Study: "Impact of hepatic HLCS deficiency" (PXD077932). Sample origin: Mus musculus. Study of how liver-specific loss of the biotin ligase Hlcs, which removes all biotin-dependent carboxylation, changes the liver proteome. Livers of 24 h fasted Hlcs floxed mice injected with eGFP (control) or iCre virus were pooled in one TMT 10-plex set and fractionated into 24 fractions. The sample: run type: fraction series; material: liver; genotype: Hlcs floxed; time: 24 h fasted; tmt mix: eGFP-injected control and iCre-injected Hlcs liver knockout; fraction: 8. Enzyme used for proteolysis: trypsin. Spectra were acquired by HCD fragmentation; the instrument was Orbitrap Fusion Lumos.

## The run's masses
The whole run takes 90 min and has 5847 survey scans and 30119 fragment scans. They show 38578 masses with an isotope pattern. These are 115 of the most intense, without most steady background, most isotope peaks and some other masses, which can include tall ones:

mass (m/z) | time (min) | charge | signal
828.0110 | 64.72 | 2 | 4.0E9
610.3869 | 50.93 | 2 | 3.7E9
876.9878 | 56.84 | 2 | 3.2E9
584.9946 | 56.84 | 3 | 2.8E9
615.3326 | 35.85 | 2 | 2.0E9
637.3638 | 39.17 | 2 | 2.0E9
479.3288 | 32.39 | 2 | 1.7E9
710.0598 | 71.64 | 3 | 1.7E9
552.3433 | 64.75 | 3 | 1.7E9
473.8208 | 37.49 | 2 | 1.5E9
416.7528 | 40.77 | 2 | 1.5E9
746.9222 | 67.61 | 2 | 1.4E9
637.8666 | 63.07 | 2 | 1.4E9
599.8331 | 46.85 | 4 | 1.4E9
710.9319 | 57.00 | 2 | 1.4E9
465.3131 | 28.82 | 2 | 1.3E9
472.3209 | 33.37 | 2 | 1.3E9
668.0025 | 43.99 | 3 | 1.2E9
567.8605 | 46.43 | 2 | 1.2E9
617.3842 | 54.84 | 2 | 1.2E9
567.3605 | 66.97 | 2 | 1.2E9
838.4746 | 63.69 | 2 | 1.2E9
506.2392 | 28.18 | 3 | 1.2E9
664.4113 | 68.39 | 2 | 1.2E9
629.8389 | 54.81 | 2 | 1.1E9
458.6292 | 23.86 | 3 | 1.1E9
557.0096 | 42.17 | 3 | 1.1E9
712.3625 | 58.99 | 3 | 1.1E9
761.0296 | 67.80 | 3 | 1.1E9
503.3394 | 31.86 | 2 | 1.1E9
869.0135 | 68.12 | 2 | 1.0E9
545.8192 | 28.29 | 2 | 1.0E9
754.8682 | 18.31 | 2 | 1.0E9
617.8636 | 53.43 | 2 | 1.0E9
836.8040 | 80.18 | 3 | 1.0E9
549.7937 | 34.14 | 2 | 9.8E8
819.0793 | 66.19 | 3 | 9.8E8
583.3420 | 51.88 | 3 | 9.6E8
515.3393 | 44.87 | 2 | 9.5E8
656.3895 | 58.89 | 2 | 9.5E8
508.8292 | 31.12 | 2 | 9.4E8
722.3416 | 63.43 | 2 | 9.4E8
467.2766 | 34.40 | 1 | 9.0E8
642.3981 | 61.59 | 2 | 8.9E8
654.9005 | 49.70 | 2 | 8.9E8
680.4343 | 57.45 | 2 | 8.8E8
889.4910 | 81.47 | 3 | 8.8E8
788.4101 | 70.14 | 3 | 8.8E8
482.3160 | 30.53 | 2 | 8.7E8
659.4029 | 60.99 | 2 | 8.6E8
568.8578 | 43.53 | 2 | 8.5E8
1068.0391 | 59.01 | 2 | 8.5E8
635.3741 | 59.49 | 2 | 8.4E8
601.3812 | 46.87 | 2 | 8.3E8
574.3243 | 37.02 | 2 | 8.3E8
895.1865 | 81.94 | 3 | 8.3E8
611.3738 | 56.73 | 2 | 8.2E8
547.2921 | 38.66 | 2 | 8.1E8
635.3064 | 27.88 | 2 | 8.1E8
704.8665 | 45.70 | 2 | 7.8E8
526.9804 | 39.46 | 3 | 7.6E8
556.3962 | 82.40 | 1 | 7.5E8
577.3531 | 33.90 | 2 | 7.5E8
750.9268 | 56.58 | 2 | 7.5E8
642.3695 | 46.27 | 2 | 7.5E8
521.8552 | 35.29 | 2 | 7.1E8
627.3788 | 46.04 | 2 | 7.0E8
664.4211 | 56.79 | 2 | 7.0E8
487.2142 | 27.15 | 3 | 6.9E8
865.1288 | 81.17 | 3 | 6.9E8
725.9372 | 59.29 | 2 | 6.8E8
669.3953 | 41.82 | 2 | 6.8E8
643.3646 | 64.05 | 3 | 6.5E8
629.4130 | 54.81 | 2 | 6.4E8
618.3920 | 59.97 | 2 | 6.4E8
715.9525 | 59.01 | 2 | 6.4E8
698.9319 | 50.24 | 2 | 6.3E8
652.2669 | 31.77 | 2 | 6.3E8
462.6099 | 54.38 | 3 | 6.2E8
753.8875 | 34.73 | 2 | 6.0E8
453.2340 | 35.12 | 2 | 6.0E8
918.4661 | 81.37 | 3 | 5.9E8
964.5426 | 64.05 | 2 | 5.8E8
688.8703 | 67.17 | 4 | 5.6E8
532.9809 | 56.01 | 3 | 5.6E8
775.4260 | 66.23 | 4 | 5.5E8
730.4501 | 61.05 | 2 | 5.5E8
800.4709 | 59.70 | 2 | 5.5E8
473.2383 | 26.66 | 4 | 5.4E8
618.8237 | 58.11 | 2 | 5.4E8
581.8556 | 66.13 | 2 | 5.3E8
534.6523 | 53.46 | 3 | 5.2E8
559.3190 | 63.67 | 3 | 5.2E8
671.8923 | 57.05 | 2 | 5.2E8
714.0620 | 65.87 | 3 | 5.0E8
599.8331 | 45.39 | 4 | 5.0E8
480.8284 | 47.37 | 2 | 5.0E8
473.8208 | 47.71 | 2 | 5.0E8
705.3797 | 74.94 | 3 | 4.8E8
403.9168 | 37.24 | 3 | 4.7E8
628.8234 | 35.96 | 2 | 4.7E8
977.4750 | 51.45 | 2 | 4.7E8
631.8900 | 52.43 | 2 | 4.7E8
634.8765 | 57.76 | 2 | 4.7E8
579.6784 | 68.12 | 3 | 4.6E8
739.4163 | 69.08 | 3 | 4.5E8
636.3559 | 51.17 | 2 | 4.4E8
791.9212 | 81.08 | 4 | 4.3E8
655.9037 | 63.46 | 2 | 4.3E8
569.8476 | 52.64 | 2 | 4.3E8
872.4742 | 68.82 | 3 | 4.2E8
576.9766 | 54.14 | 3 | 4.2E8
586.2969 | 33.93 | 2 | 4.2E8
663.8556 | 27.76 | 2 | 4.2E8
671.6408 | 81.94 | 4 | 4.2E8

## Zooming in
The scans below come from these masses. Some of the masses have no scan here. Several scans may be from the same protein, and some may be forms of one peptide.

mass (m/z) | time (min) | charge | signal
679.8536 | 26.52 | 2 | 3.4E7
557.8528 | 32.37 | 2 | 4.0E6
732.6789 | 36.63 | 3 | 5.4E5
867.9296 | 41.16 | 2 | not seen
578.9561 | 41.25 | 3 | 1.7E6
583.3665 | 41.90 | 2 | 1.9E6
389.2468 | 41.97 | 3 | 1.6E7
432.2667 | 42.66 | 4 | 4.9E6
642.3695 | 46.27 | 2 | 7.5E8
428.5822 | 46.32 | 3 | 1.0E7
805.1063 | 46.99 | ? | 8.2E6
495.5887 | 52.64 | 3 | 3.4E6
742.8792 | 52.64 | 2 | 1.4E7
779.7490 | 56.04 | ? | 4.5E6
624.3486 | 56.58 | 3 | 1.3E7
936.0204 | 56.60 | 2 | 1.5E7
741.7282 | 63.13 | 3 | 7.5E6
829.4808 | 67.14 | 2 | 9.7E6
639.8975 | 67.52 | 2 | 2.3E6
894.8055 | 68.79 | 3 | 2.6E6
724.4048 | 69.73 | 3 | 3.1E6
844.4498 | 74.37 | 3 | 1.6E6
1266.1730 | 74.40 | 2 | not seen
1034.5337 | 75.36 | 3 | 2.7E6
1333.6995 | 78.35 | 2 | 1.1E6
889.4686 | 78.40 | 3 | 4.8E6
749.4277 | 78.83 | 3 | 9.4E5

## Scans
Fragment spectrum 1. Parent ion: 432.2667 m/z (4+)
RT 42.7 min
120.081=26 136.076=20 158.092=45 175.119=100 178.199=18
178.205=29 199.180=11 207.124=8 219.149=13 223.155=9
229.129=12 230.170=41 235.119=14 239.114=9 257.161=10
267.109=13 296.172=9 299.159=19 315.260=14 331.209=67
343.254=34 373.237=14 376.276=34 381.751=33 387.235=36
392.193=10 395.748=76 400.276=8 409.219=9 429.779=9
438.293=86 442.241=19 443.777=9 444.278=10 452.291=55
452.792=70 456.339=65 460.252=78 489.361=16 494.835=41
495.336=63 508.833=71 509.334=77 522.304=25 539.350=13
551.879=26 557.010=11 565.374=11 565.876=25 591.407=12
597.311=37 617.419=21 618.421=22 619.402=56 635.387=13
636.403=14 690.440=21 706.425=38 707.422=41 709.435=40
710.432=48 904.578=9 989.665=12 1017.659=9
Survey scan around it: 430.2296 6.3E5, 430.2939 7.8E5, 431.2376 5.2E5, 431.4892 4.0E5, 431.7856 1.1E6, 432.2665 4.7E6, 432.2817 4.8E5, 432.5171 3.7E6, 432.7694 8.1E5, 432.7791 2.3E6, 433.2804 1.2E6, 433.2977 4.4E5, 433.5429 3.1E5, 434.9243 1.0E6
Peak labels: {"y1 +R": 175.119, "y3 +GV": 331.209, "y4 +E": 460.252, "y5 +H": 597.311, "y5^2+": 299.159, "b2 +(+229.16)-GL": 400.276, "b5^2+ +RPH": 395.748, "b6^2+ +L": 452.291, "b7^2+ +L": 508.833, "b8^2+ +I": 565.374, "y1-NH3": 158.092, "y2-NH3": 257.161, "y4-H2O": 442.241, "b3-NH3": 539.350, "b4-NH3": 636.403, "b5-NH3^2+": 387.235, "b6-NH3^2+": 443.777, "tag ion": 230.170, "b6-NH3^2+ M+1": 444.278, "b7^2+ M+1": 509.334}
Sequence: (+229.16)-GLRPHLLIHEGVR - confident

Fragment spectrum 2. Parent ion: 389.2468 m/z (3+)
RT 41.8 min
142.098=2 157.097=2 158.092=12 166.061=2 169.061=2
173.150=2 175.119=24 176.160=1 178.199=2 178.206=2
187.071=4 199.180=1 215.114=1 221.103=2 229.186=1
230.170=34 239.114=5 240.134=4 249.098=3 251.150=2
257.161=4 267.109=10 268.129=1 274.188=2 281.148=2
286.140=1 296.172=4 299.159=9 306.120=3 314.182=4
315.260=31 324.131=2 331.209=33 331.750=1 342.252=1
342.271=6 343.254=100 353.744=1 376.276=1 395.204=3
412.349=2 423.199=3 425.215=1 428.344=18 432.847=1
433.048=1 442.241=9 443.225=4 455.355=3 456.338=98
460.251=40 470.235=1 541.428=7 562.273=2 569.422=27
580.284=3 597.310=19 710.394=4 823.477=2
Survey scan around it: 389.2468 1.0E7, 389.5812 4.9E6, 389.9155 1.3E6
Compared with scan 1, this peptide measures about 560.32 Da lighter. The peaks in common include scan 1's y1, y3, y4, y5 and y5^2+.
Peak labels: {"y1 +R": 175.119, "y2 +V": 274.188, "y3 +G": 331.209, "y4 +E": 460.251, "y5 +H": 597.310, "y5^2+": 299.159, "y6 +I": 710.394, "y7 +L": 823.477, "b1 +(+229.16)-L": 343.254, "b2 +L": 456.338, "b3 +I": 569.422, "b4^2+ +H": 353.744, "y1-NH3": 158.092, "y2-NH3": 257.161, "y3-NH3": 314.182, "y4-H2O": 442.241, "y4-NH3": 443.225, "y5-NH3": 580.284, "a1": 315.260, "a2": 428.344, "a3": 541.428, "GV internal": 157.097, "EG-H2O internal": 169.061, "EG internal": 187.071, "HE-CO internal": 239.114, "HE-H2O internal": 249.098, "IH internal": 251.150, "HE internal": 267.109, "EGV-H2O internal": 268.129, "EGV internal": 286.140, "HEG-H2O internal": 306.120, "HEG internal": 324.131, "HEGV internal": 423.199, "tag ion": 230.170}
Sequence: (+229.16)-LLIHEGVR - confident

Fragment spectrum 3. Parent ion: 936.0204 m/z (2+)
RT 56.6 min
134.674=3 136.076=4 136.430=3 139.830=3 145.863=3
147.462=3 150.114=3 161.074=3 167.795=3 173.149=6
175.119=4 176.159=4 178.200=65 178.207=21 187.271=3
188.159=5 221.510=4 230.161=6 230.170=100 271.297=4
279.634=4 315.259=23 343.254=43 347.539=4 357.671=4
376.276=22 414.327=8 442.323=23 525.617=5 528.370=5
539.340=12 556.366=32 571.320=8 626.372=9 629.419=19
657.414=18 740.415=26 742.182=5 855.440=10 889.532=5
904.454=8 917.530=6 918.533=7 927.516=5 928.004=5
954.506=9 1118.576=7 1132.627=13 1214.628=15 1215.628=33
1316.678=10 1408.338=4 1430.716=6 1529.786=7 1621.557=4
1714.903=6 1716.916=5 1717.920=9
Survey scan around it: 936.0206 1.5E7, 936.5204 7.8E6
Peak labels: {"y1 +K(+229.16)": 376.276, "y2 +Y": 539.340, "y3 +S": 626.372, "y4 +N": 740.415, "y5 +D": 855.440, "y6 +V": 954.506, "y8 +PY": 1214.628, "b1 +(+229.16)-L": 343.254, "b2 +V": 442.323, "b3 +N": 556.366, "b4 +T": 657.414, "b6 +PY": 917.530, "a1": 315.259, "a2": 414.327, "a3": 528.370, "a4": 629.419, "a6": 889.532, "Imm-Y": 136.076, "tag ion": 230.170, "b6 M+1": 918.533}
Sequence: (+229.16)-LVNTPYVDNSYK(+229.16) - confident

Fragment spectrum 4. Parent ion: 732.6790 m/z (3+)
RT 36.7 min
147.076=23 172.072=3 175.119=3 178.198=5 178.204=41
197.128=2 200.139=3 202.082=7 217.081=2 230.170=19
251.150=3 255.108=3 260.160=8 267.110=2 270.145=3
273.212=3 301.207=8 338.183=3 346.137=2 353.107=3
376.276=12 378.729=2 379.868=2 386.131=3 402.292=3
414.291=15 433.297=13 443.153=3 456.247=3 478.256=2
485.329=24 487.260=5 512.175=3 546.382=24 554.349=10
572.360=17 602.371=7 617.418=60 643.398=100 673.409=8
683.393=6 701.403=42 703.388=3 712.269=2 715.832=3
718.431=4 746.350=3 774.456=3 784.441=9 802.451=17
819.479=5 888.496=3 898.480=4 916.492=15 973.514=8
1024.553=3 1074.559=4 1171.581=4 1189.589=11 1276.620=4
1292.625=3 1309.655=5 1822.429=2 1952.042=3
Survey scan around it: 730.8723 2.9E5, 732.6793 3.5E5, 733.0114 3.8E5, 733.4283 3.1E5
Peak labels: {"y1 +Q": 147.076, "y2 +I": 260.160, "b1 +(+229.16)-A": 301.207, "b2 +L": 414.291, "b3 +A": 485.329, "b4 +S": 572.360, "b5 +E": 701.403, "b6 +T": 802.451, "b7 +N": 916.492, "b8 +G": 973.514, "b9 +T": 1074.559, "b10 +D": 1189.589, "b11 +S": 1276.620, "b4-H2O": 554.349, "b5-H2O": 683.393, "b6-H2O": 784.441, "b7-H2O": 898.480, "b10-H2O": 1171.581, "a1": 273.212, "a5": 673.409, "a6": 774.456, "a7": 888.496, "SNGS internal": 346.137, "tag ion": 230.170}
Sequence: (+229.16)-ALASETNGTDSNGSNSSNIQ - confident

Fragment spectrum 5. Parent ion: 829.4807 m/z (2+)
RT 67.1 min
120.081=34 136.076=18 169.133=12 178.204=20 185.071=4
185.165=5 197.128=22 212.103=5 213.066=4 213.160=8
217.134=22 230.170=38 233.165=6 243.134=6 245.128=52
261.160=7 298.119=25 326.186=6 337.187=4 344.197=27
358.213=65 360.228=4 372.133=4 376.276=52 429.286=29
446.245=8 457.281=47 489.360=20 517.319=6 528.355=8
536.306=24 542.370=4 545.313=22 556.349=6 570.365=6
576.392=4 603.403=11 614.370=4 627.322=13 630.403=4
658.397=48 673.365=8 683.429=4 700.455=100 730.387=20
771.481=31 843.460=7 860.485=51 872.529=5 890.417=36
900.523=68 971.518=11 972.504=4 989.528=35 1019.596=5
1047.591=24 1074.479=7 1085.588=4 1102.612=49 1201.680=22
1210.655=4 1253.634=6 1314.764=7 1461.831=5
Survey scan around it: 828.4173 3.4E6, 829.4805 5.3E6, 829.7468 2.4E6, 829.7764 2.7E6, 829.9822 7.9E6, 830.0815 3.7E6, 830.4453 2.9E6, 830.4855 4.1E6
Peak labels: {"y1 +K(+229.16)": 376.276, "y2 +L": 489.360, "y3 +N": 603.403, "y4 +P": 700.455, "y5 +C(+57.02)": 860.485, "y6 +E": 989.528, "y7 +L": 1102.612, "y8 +V": 1201.680, "y9 +L": 1314.764, "y10 +F": 1461.831, "b2 +VP": 197.128, "b3 +F": 344.197, "b4 +L": 457.281, "b5 +V": 556.349, "y4-NH3": 683.429, "y5-NH3": 843.460, "y6-H2O": 971.518, "y6-NH3": 972.504, "y7-NH3": 1085.588, "b3-H2O": 326.186, "a2": 169.133, "a4": 429.286, "a5": 528.355, "LV-CO internal": 185.165, "PN internal": 212.103, "LV internal": 213.160, "PF-CO internal": 217.134, "FL-CO internal": 233.165, "LE internal": 243.134, "PF internal": 245.128, "FL internal": 261.160, "PFL internal": 358.213, "FLV internal": 360.228, "C(+57.02)PN internal": 372.133, "PFLVL internal": 570.365, "Imm-F": 120.081, "tag ion": 230.170}
Sequence: VPFLVLEC(+57.02)PNLK(+229.16) - confident

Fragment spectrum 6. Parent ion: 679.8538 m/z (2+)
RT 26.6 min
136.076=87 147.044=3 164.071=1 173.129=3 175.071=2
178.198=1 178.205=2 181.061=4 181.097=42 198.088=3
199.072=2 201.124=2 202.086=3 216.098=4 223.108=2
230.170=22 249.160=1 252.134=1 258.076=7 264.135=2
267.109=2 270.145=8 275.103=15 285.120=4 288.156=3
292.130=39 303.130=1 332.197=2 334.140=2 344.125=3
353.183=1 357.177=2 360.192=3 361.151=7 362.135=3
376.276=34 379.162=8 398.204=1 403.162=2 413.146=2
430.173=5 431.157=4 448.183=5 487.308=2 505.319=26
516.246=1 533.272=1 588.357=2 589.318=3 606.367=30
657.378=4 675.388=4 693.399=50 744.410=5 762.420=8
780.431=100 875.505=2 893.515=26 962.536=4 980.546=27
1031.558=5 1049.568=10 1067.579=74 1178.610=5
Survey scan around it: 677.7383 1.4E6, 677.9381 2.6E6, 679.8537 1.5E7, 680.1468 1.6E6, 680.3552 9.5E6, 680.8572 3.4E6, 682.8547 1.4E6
Peak labels: {"y1 +K(+229.16)": 376.276, "y2 +E": 505.319, "y3 +T": 606.367, "y4 +S": 693.399, "y5 +S": 780.431, "y6 +L": 893.515, "y7 +S": 980.546, "y8 +S": 1067.579, "b2 +YQ": 292.130, "b3 +S": 379.162, "y2-H2O": 487.308, "y3-H2O": 588.357, "y4-H2O": 675.388, "y5-H2O": 762.420, "y6-H2O": 875.505, "y7-H2O": 962.536, "y8-H2O": 1049.568, "y9-NH3": 1178.610, "y9-H2O^2+": 589.318, "b2-NH3": 275.103, "b3-H2O": 361.151, "b3-NH3": 362.135, "b4-H2O": 448.183, "a2": 264.135, "SL-CO internal": 173.129, "SS internal": 175.071, "QS-H2O internal": 198.088, "SL internal": 201.124, "QS internal": 216.098, "SSL-H2O internal": 270.145, "QSS-H2O internal": 285.120, "SSL internal": 288.156, "QSS internal": 303.130, "Imm-Y": 136.076, "tag ion": 230.170}
Sequence: YQSSLSSTEK(+229.16) - confident

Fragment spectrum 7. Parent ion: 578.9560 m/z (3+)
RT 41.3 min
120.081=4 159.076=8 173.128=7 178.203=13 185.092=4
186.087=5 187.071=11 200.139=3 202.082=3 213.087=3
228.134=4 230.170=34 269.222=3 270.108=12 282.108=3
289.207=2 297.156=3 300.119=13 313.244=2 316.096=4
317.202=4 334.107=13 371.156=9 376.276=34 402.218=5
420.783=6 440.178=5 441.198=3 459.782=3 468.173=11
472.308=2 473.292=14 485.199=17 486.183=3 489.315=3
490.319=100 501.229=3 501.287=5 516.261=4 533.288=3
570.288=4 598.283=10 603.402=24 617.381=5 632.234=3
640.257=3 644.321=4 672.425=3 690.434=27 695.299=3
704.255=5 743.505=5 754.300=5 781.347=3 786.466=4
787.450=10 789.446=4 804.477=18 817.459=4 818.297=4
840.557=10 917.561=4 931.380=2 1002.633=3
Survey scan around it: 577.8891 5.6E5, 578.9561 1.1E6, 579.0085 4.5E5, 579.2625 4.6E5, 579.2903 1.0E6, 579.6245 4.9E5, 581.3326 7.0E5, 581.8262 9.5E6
Peak labels: {"y1 +K(+229.16)": 376.276, "y2 +N": 490.319, "y3 +I": 603.402, "y4 +S": 690.434, "y5 +N": 804.477, "y6 +L": 917.561, "b2 +DA": 187.071, "b3 +M(+15.99)": 334.107, "b7": 704.255, "b8 +N": 818.297, "b9 +L": 931.380, "y2-H2O": 472.308, "y2-NH3": 473.292, "y4-H2O": 672.425, "y5-H2O": 786.466, "y5-NH3": 787.450, "b3-CH4SO": 270.108, "b3-H2O": 316.096, "b7-CH4SO": 640.257, "b8-CH4SO": 754.300, "a2": 159.076, "PS internal": 185.092, "AN internal": 186.087, "NL-CO internal": 200.139, "NS internal": 202.082, "NL internal": 228.134, "PSD-H2O internal": 282.108, "PSD internal": 300.119, "PSDA internal": 371.156, "PSDAN internal": 485.199, "PSDANL internal": 598.283, "tag ion": 230.170}
Sequence: DAM(+15.99)PSDANLNSINK(+229.16) - confident

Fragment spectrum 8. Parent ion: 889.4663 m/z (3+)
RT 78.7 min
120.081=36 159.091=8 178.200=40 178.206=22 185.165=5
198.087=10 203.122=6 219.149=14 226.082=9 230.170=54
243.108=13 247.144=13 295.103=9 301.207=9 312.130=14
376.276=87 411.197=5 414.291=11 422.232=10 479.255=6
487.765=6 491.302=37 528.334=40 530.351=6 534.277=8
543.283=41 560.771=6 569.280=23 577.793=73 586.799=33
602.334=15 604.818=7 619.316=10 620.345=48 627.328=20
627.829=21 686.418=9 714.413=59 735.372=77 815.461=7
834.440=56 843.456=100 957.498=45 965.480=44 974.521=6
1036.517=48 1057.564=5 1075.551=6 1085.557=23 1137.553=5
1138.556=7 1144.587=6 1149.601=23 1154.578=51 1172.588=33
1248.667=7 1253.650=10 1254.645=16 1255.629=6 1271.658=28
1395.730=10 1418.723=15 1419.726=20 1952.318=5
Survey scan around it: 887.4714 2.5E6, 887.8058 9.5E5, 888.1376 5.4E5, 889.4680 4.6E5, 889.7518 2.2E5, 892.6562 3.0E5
Peak labels: {"y1 +K(+229.16)": 376.276, "y2 +D": 491.302, "y3 +E": 620.345, "y4 +D": 735.372, "y5 +V": 834.440, "y6 +M": 965.480, "y7 +A": 1036.517, "y8 +L": 1149.601, "y9 +V": 1248.667, "y10 +F": 1395.730, "b1 +(+229.16)-A": 301.207, "b2 +L": 414.291, "b3 +N": 528.334, "b4 +W": 714.413, "b5 +E": 843.456, "b6 +N": 957.498, "b7 +Q": 1085.557, "b8 +S": 1172.588, "b9 +V": 1271.658, "b10 +F": 1418.723, "y3-H2O": 602.334, "b8-H2O": 1154.578, "b9-H2O": 1253.650, "a4": 686.418, "a5": 815.461, "a7": 1057.564, "a8": 1144.587, "VF-CO internal": 219.149, "NQ internal": 243.108, "VF internal": 247.144, "Imm-F": 120.081, "Imm-W": 159.091, "tag ion": 230.170, "b10 M+1": 1419.726}
Sequence: (+229.16)-ALNWENQSVFVLAMVDEDK(+229.16) - confident

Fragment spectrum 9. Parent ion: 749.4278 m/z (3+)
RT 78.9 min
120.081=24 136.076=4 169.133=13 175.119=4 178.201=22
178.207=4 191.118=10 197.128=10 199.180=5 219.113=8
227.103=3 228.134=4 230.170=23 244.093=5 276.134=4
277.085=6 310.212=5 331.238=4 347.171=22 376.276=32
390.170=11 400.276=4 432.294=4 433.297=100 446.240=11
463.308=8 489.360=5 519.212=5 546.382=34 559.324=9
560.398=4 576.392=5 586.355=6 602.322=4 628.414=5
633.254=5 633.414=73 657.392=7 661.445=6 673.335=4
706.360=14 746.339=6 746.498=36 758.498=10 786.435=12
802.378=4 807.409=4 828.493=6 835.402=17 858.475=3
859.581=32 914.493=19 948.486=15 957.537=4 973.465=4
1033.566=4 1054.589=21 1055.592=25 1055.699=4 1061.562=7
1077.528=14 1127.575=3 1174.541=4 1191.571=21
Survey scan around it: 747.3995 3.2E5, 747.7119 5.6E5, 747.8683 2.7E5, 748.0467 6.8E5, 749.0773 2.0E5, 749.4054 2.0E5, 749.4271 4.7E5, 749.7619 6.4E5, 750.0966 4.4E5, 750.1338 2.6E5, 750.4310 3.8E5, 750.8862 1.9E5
Peak labels: {"y1 +K(+229.16)": 376.276, "y2 +G": 433.297, "y3 +L": 546.382, "y4 +S": 633.414, "y5 +I": 746.498, "y6 +L": 859.581, "y8 +PV": 1055.699, "b2 +AF": 219.113, "b3 +Q": 347.171, "b4 +V": 446.240, "b5 +L": 559.324, "b6 +M(+15.99)": 706.360, "b7 +E": 835.402, "b8 +L": 948.486, "b9 +E": 1077.528, "b10 +N": 1191.571, "b10-CH4SO": 1127.575, "b10-NH3": 1174.541, "a2": 191.118, "a7": 807.409, "PV-CO internal": 169.133, "PV internal": 197.128, "QV internal": 228.134, "EN internal": 244.093, "FQ internal": 276.134, "M(+15.99)E internal": 277.085, "PVL internal": 310.212, "LM(+15.99)E internal": 390.170, "M(+15.99)ELE internal": 519.212, "Imm-F": 120.081, "tag ion": 230.170}
Sequence: AFQVLM(+15.99)ELENPVLISLGK(+229.16) - confident

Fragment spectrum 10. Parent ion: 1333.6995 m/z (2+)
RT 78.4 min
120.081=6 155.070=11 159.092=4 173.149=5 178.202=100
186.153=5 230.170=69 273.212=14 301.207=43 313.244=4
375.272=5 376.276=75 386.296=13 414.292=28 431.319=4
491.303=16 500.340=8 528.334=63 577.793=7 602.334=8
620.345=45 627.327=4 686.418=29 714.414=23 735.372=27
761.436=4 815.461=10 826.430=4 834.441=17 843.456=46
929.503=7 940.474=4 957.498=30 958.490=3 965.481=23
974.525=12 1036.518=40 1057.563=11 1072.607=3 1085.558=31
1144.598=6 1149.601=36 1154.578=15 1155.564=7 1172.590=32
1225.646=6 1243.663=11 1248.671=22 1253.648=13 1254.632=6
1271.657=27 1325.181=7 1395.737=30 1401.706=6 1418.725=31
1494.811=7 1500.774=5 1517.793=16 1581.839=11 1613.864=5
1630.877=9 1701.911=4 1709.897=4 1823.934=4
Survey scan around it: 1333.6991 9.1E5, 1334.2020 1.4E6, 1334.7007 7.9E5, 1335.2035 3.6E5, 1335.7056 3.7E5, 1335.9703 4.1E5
Same neutral mass as scan 8, in a different charge state and at about the same time. The peaks in common include that scan's y3, y4, y5, y6, y7, y8, y9 and y10.
Peak labels: {"y1 +K(+229.16)": 376.276, "y2 +D": 491.303, "y3 +E": 620.345, "y4 +D": 735.372, "y5 +V": 834.441, "y6 +M": 965.481, "y7 +A": 1036.518, "y8 +L": 1149.601, "y9 +V": 1248.671, "y10 +F": 1395.737, "y11 +V": 1494.811, "y12 +S": 1581.839, "y13 +Q": 1709.897, "y14 +N": 1823.934, "b1 +(+229.16)-A": 301.207, "b2 +L": 414.292, "b3 +N": 528.334, "b4 +W": 714.414, "b5 +E": 843.456, "b6 +N": 957.498, "b7 +Q": 1085.558, "b8 +S": 1172.590, "b9 +V": 1271.657, "b10 +F": 1418.725, "b11 +V": 1517.793, "b12 +L": 1630.877, "b13 +A": 1701.911, "y3-H2O": 602.334, "b5-NH3": 826.430, "b6-NH3": 940.474, "b8-H2O": 1154.578, "b8-NH3": 1155.564, "b9-H2O": 1253.648, "b9-NH3": 1254.632, "b10-NH3": 1401.706, "b11-NH3": 1500.774, "b12-NH3": 1613.864, "a1": 273.212, "a2": 386.296, "a3": 500.340, "a4": 686.418, "a5": 815.461, "a6": 929.503, "a7": 1057.563, "a8": 1144.598, "a9": 1243.663, "precursor-NH3^2+": 1325.181, "Imm-F": 120.081, "Imm-W": 159.092, "tag ion": 230.170}
Sequence: (+229.16)-ALNWENQSVFVLAMVDEDK(+229.16) - confident

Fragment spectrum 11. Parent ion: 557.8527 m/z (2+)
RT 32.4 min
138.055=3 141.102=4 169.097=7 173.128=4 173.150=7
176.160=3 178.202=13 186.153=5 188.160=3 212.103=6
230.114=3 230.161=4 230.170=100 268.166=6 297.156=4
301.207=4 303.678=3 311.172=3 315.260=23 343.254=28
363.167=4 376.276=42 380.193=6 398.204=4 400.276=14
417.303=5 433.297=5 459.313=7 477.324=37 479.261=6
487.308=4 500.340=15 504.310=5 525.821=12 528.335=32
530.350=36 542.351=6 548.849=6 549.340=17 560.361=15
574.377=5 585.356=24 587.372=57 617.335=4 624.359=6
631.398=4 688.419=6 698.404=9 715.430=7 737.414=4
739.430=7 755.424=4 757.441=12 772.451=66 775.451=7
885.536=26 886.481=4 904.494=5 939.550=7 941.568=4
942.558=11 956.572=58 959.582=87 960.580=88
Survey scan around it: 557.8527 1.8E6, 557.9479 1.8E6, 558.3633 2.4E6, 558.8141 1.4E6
Peak labels: {"y1 +K(+229.16)": 376.276, "y2 +G": 433.297, "y3 +P": 530.350, "y4 +G": 587.372, "y5 +Q": 715.430, "y6 +G": 772.451, "b1 +(+229.16)-L": 343.254, "b2 +G": 400.276, "b3 +Q": 528.335, "b4 +G": 585.356, "b6 +PG": 739.430, "y5-NH3": 698.404, "y6-NH3": 755.424, "a1": 315.260, "a3": 500.340, "precursor-H2O^2+": 548.849, "precursor-NH3^2+": 549.340, "GPG internal": 212.103, "tag ion": 230.170}
Sequence: (+229.16)-LGQGPGK(+229.16) - confident

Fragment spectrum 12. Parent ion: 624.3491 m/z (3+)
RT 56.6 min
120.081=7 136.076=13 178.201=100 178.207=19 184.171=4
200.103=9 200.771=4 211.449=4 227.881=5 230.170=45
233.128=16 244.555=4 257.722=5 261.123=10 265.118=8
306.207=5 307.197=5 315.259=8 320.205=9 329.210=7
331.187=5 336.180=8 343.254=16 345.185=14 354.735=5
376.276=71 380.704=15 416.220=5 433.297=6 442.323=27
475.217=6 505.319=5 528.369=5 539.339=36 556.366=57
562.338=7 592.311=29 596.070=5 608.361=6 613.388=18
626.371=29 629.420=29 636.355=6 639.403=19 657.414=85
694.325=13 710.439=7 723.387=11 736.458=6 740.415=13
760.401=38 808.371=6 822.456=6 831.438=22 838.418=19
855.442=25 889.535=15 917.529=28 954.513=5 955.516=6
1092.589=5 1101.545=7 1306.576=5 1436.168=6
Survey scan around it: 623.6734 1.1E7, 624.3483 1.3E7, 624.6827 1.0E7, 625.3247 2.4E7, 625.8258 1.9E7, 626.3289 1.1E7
The same neutral mass as scan 3, in a different charge state and at about the same time. The peaks in common include scan 3's b4, b6, y1, y2, y3, y4, y5 and y6.
Peak labels: {"y1 +K(+229.16)": 376.276, "y2 +Y": 539.339, "y3 +S": 626.371, "y4 +N": 740.415, "y5 +D": 855.442, "y6 +V": 954.513, "b1 +(+229.16)-L": 343.254, "b2 +V": 442.323, "b3 +N": 556.366, "b4 +T": 657.414, "b6 +PY": 917.529, "y3-H2O": 608.361, "y4-NH3": 723.387, "y5-NH3": 838.418, "b4-H2O": 639.403, "b5-H2O": 736.458, "a1": 315.259, "a3": 528.369, "a4": 629.420, "a6": 889.535, "PY-CO internal": 233.128, "PY internal": 261.123, "PYVD internal": 475.217, "Imm-Y": 136.076, "tag ion": 230.170}
Sequence: (+229.16)-LVNTPYVDNSYK(+229.16) - confident

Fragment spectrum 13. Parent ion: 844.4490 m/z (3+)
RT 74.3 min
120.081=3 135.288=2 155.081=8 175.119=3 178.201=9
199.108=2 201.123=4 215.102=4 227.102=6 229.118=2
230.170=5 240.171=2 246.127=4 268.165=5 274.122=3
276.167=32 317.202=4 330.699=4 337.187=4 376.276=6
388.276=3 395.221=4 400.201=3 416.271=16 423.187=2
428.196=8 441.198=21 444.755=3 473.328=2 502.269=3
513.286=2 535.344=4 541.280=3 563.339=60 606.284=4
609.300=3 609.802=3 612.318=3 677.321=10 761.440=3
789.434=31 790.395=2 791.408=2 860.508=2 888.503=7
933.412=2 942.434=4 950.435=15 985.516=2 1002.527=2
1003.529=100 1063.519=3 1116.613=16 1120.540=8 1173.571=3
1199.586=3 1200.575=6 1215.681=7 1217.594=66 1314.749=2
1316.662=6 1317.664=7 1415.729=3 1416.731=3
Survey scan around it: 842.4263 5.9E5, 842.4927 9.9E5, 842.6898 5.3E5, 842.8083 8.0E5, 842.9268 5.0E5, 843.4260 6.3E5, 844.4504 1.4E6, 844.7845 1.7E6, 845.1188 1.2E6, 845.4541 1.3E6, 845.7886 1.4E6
Peak labels: {"y1 +R": 175.119, "y2 +T": 276.167, "y5 +NTD": 606.284, "y6 +A": 677.321, "y8 +C(+57.02)I": 950.435, "y9 +I": 1063.519, "y10 +G": 1120.540, "y11 +P": 1217.594, "y11^2+": 609.300, "y12 +V": 1316.662, "y13 +V": 1415.729, "b1 +(+229.16)-S": 317.202, "b2 +V": 416.271, "b3 +F": 563.339, "b5 +PE": 789.434, "b6 +V": 888.503, "b7 +D": 1003.529, "b8 +I": 1116.613, "b9 +V": 1215.681, "b10 +V": 1314.749, "y8-NH3": 933.412, "y11-H2O": 1199.586, "y11-NH3": 1200.575, "b7-H2O": 985.516, "a2": 388.276, "a3": 535.344, "a5": 761.440, "a6": 860.508, "PG internal": 155.081, "PE-CO internal": 199.108, "EV-CO internal": 201.123, "VD internal": 215.102, "PE internal": 227.102, "EV internal": 229.118, "IC(+57.02)-CO internal": 246.127, "PGI internal": 268.165, "IC(+57.02) internal": 274.122, "PGIC(+57.02) internal": 428.196, "PEVD internal": 441.198, "PGIC(+57.02)I internal": 541.280, "PGIC(+57.02)IA internal": 612.318, "Imm-F": 120.081, "tag ion": 230.170, "y11^2+ M+1": 609.802, "y12 M+1": 1317.664, "y13 M+1": 1416.731}
Sequence: (+229.16)-SVFPEVDIVVPGIC(+57.02)IANTDTR - confident

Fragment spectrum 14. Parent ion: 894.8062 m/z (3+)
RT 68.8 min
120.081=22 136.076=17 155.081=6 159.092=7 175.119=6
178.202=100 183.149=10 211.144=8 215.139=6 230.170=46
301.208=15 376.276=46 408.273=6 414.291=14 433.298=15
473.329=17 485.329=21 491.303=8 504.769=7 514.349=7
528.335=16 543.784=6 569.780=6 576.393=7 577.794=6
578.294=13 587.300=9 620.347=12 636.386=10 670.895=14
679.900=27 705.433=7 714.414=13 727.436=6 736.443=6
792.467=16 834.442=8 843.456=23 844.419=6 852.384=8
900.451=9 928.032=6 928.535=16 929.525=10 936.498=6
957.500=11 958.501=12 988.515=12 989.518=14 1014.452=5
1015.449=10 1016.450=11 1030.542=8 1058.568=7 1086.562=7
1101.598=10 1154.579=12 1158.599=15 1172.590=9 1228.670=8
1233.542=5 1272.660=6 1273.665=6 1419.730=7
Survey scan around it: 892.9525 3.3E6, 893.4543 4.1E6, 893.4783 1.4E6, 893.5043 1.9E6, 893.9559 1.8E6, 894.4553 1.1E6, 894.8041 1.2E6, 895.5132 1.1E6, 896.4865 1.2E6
Relative to scan 10, this peptide measures about 16.01 Da heavier. The peaks in common include that scan's b4, b5, b6, b8, y1, y2, y3 and y5.
Peak labels: {"y1 +K(+229.16)": 376.276, "y2 +D": 491.303, "y3 +E": 620.347, "y5 +VD": 834.442, "b1 +(+229.16)-A": 301.208, "b2 +L": 414.291, "b3 +N": 528.335, "b4 +W": 714.414, "b5 +E": 843.456, "b6 +N": 957.500, "b8 +QS": 1172.590, "y7-CH4SO": 988.515, "y8-CH4SO": 1101.598, "b8-H2O": 1154.579, "Imm-F": 120.081, "Imm-W": 159.092, "tag ion": 230.170, "b6 M+1": 958.501, "y7-CH4SO M+1": 989.518}
Sequence: (+229.16)-ALNWENQSVFVLAM(+15.99)VDEDK(+229.16) - probable

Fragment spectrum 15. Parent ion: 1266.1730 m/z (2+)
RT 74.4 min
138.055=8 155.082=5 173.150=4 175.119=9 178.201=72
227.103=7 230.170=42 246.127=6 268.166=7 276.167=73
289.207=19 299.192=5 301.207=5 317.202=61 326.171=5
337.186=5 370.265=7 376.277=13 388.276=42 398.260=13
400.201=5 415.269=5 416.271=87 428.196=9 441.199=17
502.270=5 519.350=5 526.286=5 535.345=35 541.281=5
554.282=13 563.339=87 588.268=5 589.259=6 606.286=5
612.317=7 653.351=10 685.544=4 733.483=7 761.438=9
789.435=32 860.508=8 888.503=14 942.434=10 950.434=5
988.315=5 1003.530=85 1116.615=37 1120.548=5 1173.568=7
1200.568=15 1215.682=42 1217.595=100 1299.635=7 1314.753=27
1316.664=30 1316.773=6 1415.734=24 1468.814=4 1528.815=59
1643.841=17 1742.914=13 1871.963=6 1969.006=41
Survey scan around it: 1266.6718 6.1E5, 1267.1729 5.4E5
The same neutral mass as scan 13, in a different charge state and at about the same time. Shared peaks include scan 13's y1, y2, y5, y8, y10, y11, y12 and y13.
Peak labels: {"y1 +R": 175.119, "y2 +T": 276.167, "y5 +NTD": 606.286, "y8 +C(+57.02)IA": 950.434, "y10 +GI": 1120.548, "y11 +P": 1217.595, "y12 +V": 1316.664, "y13 +V": 1415.734, "y14 +I": 1528.815, "y15 +D": 1643.841, "y16 +V": 1742.914, "y17 +E": 1871.963, "y18 +P": 1969.006, "b1 +(+229.16)-S": 317.202, "b2 +V": 416.271, "b3 +F": 563.339, "b5 +PE": 789.435, "b6 +V": 888.503, "b7 +D": 1003.530, "b8 +I": 1116.615, "b9 +V": 1215.682, "b10 +V": 1314.753, "b12 +PG": 1468.814, "y5-H2O": 588.268, "y5-NH3": 589.259, "y11-NH3": 1200.568, "y12-NH3": 1299.635, "b2-H2O": 398.260, "a1": 289.207, "a2": 388.276, "a3": 535.345, "a5": 761.438, "a6": 860.508, "PG internal": 155.082, "PE internal": 227.103, "PGI internal": 268.166, "PEV internal": 326.171, "PGIC(+57.02) internal": 428.196, "PEVD internal": 441.199, "PGIC(+57.02)I internal": 541.281, "PEVDI internal": 554.282, "PGIC(+57.02)IA internal": 612.317, "PEVDIV internal": 653.351, "tag ion": 230.170}
Sequence: (+229.16)-SVFPEVDIVVPGIC(+57.02)IANTDTR - confident

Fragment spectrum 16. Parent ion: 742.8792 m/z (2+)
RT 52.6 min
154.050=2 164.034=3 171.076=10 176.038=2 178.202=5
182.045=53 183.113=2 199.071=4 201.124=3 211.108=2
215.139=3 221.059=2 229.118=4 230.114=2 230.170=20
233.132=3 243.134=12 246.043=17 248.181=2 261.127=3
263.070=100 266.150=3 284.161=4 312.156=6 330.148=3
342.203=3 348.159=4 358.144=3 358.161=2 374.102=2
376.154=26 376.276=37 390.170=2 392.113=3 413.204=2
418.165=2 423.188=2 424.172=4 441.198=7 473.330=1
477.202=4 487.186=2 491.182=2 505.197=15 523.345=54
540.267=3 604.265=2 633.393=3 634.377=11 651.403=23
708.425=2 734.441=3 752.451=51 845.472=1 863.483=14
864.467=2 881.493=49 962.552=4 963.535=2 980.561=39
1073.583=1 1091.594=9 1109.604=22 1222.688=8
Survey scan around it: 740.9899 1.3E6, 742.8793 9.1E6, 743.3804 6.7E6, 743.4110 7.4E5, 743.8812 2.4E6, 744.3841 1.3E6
Peak labels: {"y1 +K(+229.16)": 376.276, "y2 +F": 523.345, "y3 +Q": 651.403, "y4 +T": 752.451, "y5 +E": 881.493, "y6 +V": 980.561, "y7 +E": 1109.604, "y8 +I": 1222.688, "b2 +DM(+15.99)": 263.070, "b3 +I": 376.154, "b4 +E": 505.197, "b5 +V": 604.265, "y3-H2O": 633.393, "y3-NH3": 634.377, "y4-H2O": 734.441, "y5-H2O": 863.483, "y5-NH3": 864.467, "y6-H2O": 962.552, "y6-NH3": 963.535, "y7-H2O": 1091.594, "b2-CH4SO": 199.071, "b3-CH4SO": 312.156, "b3-H2O": 358.144, "b4-CH4SO": 441.198, "b4-H2O": 487.186, "b5-CH4SO": 540.267, "a3": 348.159, "a4": 477.202, "EV-CO internal": 201.124, "EV-H2O internal": 211.108, "IE-CO internal": 215.139, "EV internal": 229.118, "TQ internal": 230.114, "M(+15.99)I-CO internal": 233.132, "IE internal": 243.134, "M(+15.99)I internal": 261.127, "IEV internal": 342.203, "EVE internal": 358.161, "M(+15.99)IE internal": 390.170, "tag ion": 230.170}
Sequence: DM(+15.99)IEVETQFK(+229.16) - confident

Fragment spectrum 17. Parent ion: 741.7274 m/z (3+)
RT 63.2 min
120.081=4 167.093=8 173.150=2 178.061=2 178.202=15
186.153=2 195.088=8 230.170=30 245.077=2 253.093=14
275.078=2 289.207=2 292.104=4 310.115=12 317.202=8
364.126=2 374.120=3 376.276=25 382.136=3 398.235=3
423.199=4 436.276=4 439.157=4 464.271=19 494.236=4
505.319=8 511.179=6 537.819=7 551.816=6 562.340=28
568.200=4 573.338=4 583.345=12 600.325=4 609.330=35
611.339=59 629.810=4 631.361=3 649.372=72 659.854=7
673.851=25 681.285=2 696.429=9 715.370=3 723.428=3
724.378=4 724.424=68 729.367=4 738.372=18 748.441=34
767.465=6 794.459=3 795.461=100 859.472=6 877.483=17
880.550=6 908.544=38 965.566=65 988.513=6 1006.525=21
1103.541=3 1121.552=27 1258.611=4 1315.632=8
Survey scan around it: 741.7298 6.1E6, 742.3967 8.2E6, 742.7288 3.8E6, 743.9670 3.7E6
Peak labels: {"y1 +K(+229.16)": 376.276, "y2 +E": 505.319, "y3 +G": 562.340, "y4 +S": 649.372, "y5 +V": 748.441, "y6 +E": 877.483, "y7 +E": 1006.525, "y8 +D": 1121.552, "y9 +H": 1258.611, "y9^2+": 629.810, "y10 +G": 1315.632, "b1 +(+229.16)-S": 317.202, "b2 +F": 464.271, "b3 +F": 611.339, "b4 +I": 724.424, "b5 +A": 795.461, "b6 +L": 908.544, "b7 +G": 965.566, "b8^2+ +H": 551.816, "b9^2+ +D": 609.330, "b10^2+ +E": 673.851, "b11^2+ +E": 738.372, "y4-H2O": 631.361, "y6-H2O": 859.472, "y7-H2O": 988.513, "y8-H2O": 1103.541, "b9-H2O^2+": 600.325, "b11-H2O^2+": 729.367, "a1": 289.207, "a2": 436.276, "a3": 583.345, "a4": 696.429, "a5": 767.465, "a6": 880.550, "GH-CO internal": 167.093, "GH internal": 195.088, "DE internal": 245.077, "HD internal": 253.093, "GHD internal": 310.115, "HDE-H2O internal": 364.126, "DEE internal": 374.120, "HDE internal": 382.136, "LGHD internal": 423.199, "GHDE internal": 439.157, "HDEE internal": 511.179, "Imm-F": 120.081, "tag ion": 230.170}
Sequence: (+229.16)-SFFIALGHDEEVSGEK(+229.16) - confident

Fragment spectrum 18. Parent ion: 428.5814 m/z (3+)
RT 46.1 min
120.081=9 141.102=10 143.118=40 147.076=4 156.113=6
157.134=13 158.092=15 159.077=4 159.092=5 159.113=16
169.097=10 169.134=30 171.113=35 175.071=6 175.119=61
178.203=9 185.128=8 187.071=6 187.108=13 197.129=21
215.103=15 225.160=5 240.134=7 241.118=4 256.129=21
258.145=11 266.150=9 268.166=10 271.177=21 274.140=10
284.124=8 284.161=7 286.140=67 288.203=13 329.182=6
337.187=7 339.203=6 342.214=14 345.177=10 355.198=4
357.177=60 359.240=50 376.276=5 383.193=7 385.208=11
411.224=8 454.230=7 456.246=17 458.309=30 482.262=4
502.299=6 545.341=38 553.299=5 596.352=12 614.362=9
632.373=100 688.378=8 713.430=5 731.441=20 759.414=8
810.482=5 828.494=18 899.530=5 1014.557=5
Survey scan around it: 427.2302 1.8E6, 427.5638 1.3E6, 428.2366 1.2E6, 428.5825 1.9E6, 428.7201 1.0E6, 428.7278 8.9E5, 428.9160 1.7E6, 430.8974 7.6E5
Peak labels: {"y1 +R": 175.119, "y2 +L": 288.203, "y3 +A": 359.240, "y4 +V": 458.309, "y5 +S": 545.341, "y6 +S": 632.373, "y7 +V": 731.441, "y8 +P": 828.494, "y9 +A": 899.530, "y10 +D": 1014.557, "b2 +VA": 171.113, "b4 +VD": 385.208, "b5 +A": 456.246, "b6 +P": 553.299, "y1-NH3": 158.092, "y2-NH3": 271.177, "y3-NH3": 342.214, "y6-H2O": 614.362, "y7-H2O": 713.430, "y8-H2O": 810.482, "a2": 143.118, "AP-CO internal": 141.102, "SS-CO internal": 147.076, "AL-CO internal": 157.134, "DA-CO internal": 159.077, "VS-CO internal": 159.113, "AP internal": 169.097, "PV-CO internal": 169.134, "SS internal": 175.071, "AL internal": 185.128, "DA internal": 187.071, "VS internal": 187.108, "PV internal": 197.129, "VD internal": 215.103, "SVA-H2O internal": 240.134, "VSS-H2O internal": 256.129, "SVA internal": 258.145, "PVS-H2O internal": 266.150, "APV internal": 268.166, "VSS internal": 274.140, "DAP internal": 284.124, "PVS internal": 284.161, "AVD internal": 286.140, "SSVA internal": 345.177, "APVS internal": 355.198, "AVDA internal": 357.177, "VDAP internal": 383.193}
Sequence: VAVDAPVSSVALR - confident

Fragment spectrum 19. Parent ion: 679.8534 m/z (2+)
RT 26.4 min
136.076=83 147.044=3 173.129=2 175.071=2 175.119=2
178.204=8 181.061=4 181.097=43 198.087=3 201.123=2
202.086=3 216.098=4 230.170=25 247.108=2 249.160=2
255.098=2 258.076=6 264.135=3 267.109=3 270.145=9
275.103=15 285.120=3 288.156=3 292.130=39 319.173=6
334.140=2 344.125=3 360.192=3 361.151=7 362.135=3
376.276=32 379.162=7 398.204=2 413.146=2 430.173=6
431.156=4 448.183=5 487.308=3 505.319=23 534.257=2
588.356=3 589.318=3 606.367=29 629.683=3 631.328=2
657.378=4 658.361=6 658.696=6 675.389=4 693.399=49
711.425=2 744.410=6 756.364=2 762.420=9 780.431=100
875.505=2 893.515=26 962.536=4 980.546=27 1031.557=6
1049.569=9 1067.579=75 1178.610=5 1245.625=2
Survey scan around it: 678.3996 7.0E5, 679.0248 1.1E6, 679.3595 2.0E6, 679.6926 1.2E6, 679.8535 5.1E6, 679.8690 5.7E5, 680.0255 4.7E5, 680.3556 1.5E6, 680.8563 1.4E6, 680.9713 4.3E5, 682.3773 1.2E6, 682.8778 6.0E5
Same precursor as scan 6 and at about the same time. Shared peaks include that scan's y1, y2, y3, y4, y5, y6, y7 and y8.
Peak labels: {"y1 +K(+229.16)": 376.276, "y2 +E": 505.319, "y3 +T": 606.367, "y4 +S": 693.399, "y5 +S": 780.431, "y6 +L": 893.515, "y7 +S": 980.546, "y8 +S": 1067.579, "b2 +YQ": 292.130, "b3 +S": 379.162, "y2-H2O": 487.308, "y3-H2O": 588.356, "y4-H2O": 675.389, "y5-H2O": 762.420, "y6-H2O": 875.505, "y7-H2O": 962.536, "y8-H2O": 1049.569, "y9-NH3": 1178.610, "y9-H2O^2+": 589.318, "b2-NH3": 275.103, "b3-H2O": 361.151, "b3-NH3": 362.135, "b4-H2O": 448.183, "a2": 264.135, "SL-CO internal": 173.129, "SS internal": 175.071, "QS-H2O internal": 198.087, "SL internal": 201.123, "QS internal": 216.098, "SSL-H2O internal": 270.145, "SSL internal": 288.156, "Imm-Y": 136.076, "tag ion": 230.170}
Sequence: YQSSLSSTEK(+229.16) - confident

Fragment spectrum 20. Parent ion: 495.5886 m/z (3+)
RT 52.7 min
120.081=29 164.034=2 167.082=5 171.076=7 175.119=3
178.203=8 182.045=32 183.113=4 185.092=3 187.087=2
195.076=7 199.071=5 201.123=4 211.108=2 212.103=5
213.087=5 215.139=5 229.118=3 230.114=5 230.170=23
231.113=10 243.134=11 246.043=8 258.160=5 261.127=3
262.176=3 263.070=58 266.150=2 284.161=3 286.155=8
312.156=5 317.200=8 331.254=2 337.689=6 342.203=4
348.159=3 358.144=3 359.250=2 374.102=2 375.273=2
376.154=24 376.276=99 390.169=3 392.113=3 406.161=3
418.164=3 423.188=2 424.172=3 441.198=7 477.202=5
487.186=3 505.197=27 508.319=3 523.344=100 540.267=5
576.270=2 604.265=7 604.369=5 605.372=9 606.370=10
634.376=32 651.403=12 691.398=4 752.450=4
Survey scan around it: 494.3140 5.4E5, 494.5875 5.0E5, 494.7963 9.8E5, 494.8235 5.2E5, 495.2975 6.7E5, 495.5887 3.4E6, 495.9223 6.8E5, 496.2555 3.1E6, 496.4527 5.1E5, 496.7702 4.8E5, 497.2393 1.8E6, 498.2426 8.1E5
Same neutral mass as scan 16, in a different charge state and at about the same time. Recurring here: that scan's b2, b3, b4, b5, y1, y2, y3 and y4.
Peak labels: {"y1 +K(+229.16)": 376.276, "y2 +F": 523.344, "y2^2+": 262.176, "y3 +Q": 651.403, "y4 +T": 752.450, "b2 +DM(+15.99)": 263.070, "b3 +I": 376.154, "b4 +E": 505.197, "b5 +V": 604.265, "y1-NH3": 359.250, "y3-NH3": 634.376, "b2-CH4SO": 199.071, "b3-CH4SO": 312.156, "b3-H2O": 358.144, "b4-CH4SO": 441.198, "b4-H2O": 487.186, "b5-CH4SO": 540.267, "a3": 348.159, "a4": 477.202, "a5": 576.270, "EV-CO internal": 201.123, "EV-H2O internal": 211.108, "TQ-H2O internal": 212.103, "IE-CO internal": 215.139, "EV internal": 229.118, "TQ internal": 230.114, "IE internal": 243.134, "M(+15.99)I internal": 261.127, "IEV internal": 342.203, "M(+15.99)IE internal": 390.169, "Imm-F": 120.081, "tag ion": 230.170}
Sequence: DM(+15.99)IEVETQFK(+229.16) - confident

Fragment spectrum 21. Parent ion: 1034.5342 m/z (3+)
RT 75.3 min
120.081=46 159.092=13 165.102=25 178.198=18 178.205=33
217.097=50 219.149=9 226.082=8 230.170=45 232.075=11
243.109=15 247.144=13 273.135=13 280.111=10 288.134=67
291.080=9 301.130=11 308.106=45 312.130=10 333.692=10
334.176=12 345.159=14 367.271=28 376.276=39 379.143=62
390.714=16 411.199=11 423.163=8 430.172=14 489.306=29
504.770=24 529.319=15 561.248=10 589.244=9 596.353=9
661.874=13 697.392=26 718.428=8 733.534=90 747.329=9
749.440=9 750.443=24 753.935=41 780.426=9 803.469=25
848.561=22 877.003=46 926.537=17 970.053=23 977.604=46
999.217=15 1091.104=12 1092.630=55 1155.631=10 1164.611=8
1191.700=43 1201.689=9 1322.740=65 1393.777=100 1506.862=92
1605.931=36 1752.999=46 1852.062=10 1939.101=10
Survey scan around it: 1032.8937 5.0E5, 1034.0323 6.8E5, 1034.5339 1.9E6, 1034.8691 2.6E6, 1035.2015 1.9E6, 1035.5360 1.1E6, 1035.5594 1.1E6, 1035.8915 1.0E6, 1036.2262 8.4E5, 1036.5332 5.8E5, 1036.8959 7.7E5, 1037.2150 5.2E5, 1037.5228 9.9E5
Peak labels: {"y1 +K(+229.16)": 376.276, "y2 +K(+229.16)": 733.534, "y2^2+": 367.271, "y3 +D": 848.561, "y4 +E": 977.604, "y4^2+": 489.306, "y5 +D": 1092.630, "y6 +V": 1191.700, "y6^2+": 596.353, "y7 +M": 1322.740, "y7^2+": 661.874, "y8 +A": 1393.777, "y8^2+": 697.392, "y9 +L": 1506.862, "y9^2+": 753.935, "y10 +V": 1605.931, "y10^2+": 803.469, "y11 +F": 1752.999, "y11^2+": 877.003, "y12 +V": 1852.062, "y12^2+": 926.537, "y13 +S": 1939.101, "y13^2+": 970.053, "y15^2+ +NQ": 1091.104, "y16^2+ +E": 1155.631, "b2 +FC(+57.02)": 308.106, "b3 +A": 379.143, "b5-NH3": 589.244, "a2": 280.111, "VF-CO internal": 219.149, "C(+57.02)A internal": 232.075, "NQ internal": 243.109, "VF internal": 247.144, "NW-CO internal": 273.135, "NW internal": 301.130, "SVF internal": 334.176, "C(+57.02)AL internal": 345.159, "NWE internal": 430.172, "Imm-F": 120.081, "Imm-W": 159.092, "tag ion": 230.170}
Sequence: FC(+57.02)ALNWENQSVFVLAMVDEDK(+229.16)K(+229.16) - confident

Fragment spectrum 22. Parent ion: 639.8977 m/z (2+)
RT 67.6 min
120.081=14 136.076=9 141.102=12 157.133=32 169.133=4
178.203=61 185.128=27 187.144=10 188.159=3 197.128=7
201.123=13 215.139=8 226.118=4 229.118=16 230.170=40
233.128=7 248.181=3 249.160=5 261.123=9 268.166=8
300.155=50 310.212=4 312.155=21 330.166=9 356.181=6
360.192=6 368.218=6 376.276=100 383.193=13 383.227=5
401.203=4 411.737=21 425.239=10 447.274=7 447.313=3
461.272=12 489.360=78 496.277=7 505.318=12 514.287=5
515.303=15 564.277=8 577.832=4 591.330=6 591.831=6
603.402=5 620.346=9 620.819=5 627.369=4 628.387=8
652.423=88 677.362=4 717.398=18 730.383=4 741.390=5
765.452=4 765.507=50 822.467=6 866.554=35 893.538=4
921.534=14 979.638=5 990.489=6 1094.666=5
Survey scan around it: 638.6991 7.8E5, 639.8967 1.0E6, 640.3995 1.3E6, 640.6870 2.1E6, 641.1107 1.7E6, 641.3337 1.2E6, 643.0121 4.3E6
Peak labels: {"y1 +K(+229.16)": 376.276, "y2 +L": 489.360, "y3 +Y": 652.423, "y4 +L": 765.507, "y5 +T": 866.554, "y6 +L": 979.638, "y7 +D": 1094.666, "b2 +AL": 185.128, "b3 +D": 300.155, "b5 +LT": 514.287, "b6 +L": 627.369, "b5-H2O": 496.277, "a2": 157.133, "LT-CO internal": 187.144, "LT-H2O internal": 197.128, "LD-CO internal": 201.123, "LT internal": 215.139, "LD internal": 229.118, "DLT-H2O internal": 312.155, "DLT internal": 330.166, "Imm-Y": 136.076, "tag ion": 230.170}
Sequence: ALDLTLYLK(+229.16) - confident

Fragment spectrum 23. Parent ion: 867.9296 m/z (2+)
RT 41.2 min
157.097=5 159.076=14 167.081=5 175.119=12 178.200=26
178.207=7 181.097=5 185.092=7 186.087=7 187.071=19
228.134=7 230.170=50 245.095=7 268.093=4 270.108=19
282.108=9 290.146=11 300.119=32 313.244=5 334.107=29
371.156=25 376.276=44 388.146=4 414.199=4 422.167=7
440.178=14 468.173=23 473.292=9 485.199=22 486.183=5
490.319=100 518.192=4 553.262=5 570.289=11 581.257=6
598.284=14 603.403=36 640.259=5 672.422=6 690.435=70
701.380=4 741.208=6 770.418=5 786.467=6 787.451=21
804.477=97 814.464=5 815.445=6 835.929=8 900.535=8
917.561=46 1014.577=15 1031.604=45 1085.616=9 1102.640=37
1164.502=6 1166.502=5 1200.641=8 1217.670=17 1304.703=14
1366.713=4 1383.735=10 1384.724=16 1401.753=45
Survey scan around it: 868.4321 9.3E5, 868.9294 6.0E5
Same neutral mass as scan 7, at another charge and at about the same time. Recurring here: scan 7's b2, b3, y1, y2, y3, y4, y5 and y6.
Peak labels: {"y1 +K(+229.16)": 376.276, "y2 +N": 490.319, "y3 +I": 603.403, "y4 +S": 690.435, "y5 +N": 804.477, "y6 +L": 917.561, "y7 +N": 1031.604, "y8 +A": 1102.640, "y9 +D": 1217.670, "y10 +S": 1304.703, "y11 +P": 1401.753, "y11^2+": 701.380, "b2 +DA": 187.071, "b3 +M(+15.99)": 334.107, "b5 +PS": 518.192, "y2-NH3": 473.292, "y4-H2O": 672.422, "y5-H2O": 786.467, "y5-NH3": 787.451, "y6-NH3": 900.535, "y7-NH3": 1014.577, "y8-NH3": 1085.616, "y9-NH3": 1200.641, "y11-H2O": 1383.735, "y11-NH3": 1384.724, "b3-CH4SO": 270.108, "b7-CH4SO": 640.259, "a2": 159.076, "precursor-CH4SO^2+": 835.929, "PS-CO internal": 157.097, "PS-H2O internal": 167.081, "PS internal": 185.092, "AN internal": 186.087, "NL internal": 228.134, "M(+15.99)P internal": 245.095, "PSD-H2O internal": 282.108, "PSD internal": 300.119, "PSDA internal": 371.156, "SDAN internal": 388.146, "DANL internal": 414.199, "PSDAN internal": 485.199, "PSDANL internal": 598.284, "tag ion": 230.170}
Sequence: DAM(+15.99)PSDANLNSINK(+229.16) - confident

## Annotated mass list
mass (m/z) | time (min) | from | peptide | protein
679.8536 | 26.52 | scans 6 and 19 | YQSSLSSTEK(+229.16) | Erap1
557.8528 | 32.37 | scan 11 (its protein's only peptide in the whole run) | (+229.16)-LGQGPGK(+229.16) | Vnn3 (rests on one peptide)
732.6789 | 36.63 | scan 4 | (+229.16)-ALASETNGTDSNGSNSSNIQ | Ppp3ca (or a close relative)
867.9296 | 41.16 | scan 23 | DAM(+15.99)PSDANLNSINK(+229.16) | Ppp3ca (or a close relative)
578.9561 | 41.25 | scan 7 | DAM(+15.99)PSDANLNSINK(+229.16) | Ppp3ca (or a close relative)
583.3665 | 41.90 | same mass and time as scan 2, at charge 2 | (+229.16)-LLIHEGVR | Lhpp
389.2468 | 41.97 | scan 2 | (+229.16)-LLIHEGVR | Lhpp
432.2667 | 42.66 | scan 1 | (+229.16)-GLRPHLLIHEGVR | Lhpp
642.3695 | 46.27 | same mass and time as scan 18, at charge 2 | VAVDAPVSSVALR | Rgn
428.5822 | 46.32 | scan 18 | VAVDAPVSSVALR | Rgn
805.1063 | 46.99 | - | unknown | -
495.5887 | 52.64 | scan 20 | DM(+15.99)IEVETQFK(+229.16) | Erap1
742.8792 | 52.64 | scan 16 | DM(+15.99)IEVETQFK(+229.16) | Erap1
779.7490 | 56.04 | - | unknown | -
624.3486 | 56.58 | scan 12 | (+229.16)-LVNTPYVDNSYK(+229.16) | Lactb
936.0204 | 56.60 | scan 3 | (+229.16)-LVNTPYVDNSYK(+229.16) | Lactb
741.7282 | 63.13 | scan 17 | (+229.16)-SFFIALGHDEEVSGEK(+229.16) | Pm20d1
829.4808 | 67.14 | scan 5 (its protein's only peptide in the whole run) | VPFLVLEC(+57.02)PNLK(+229.16) | Ostc (rests on one peptide)
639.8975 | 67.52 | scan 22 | ALDLTLYLK(+229.16) | Erap1
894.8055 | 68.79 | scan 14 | (+229.16)-ALNWENQSVFVLAM(+15.99)VDEDK(+229.16) | Rgn
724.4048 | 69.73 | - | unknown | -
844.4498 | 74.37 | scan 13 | (+229.16)-SVFPEVDIVVPGIC(+57.02)IANTDTR | Pm20d1
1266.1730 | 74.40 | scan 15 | (+229.16)-SVFPEVDIVVPGIC(+57.02)IANTDTR | Pm20d1
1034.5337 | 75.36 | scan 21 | FC(+57.02)ALNWENQSVFVLAMVDEDK(+229.16)K(+229.16) | Rgn
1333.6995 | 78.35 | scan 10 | (+229.16)-ALNWENQSVFVLAMVDEDK(+229.16) | Rgn
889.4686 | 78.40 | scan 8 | (+229.16)-ALNWENQSVFVLAMVDEDK(+229.16) | Rgn
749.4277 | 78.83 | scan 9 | AFQVLM(+15.99)ELENPVLISLGK(+229.16) | Lhpp

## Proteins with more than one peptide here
- Scans 1, 2 and 9: 3 peptides of Phospholysine phosphohistidine inorganic pyrophosphate phosphatase (Lhpp, Q9D7I5). These scans cover residues 95-107 and 138-155 of its 270 residues.
- Scans 4, 7 and 23: 2 peptides of Isoform 2 of Protein phosphatase 3 catalytic subunit alpha (Ppp3ca, P63328-2). These scans cover residues 478-511 of its 511 residues. Each could also come from a close relative.
- Scans 6, 16, 19, 20 and 22: 3 peptides of Endoplasmic reticulum aminopeptidase 1 (Erap1, Q9EQH2). These scans cover residues 646-654, 680-689 and 778-787 of its 930 residues.
- Scans 8, 10, 14, 18 and 21: 3 peptides of Regucalcin (Rgn, Q64374). These scans cover residues 52-64 and 77-98 of its 299 residues.
- Scans 13, 15 and 17: 2 peptides of N-fatty-acyl-amino acid synthase/hydrolase PM20D1 (Pm20d1, Q8C165). These scans cover residues 182-197 and 419-439 of its 503 residues.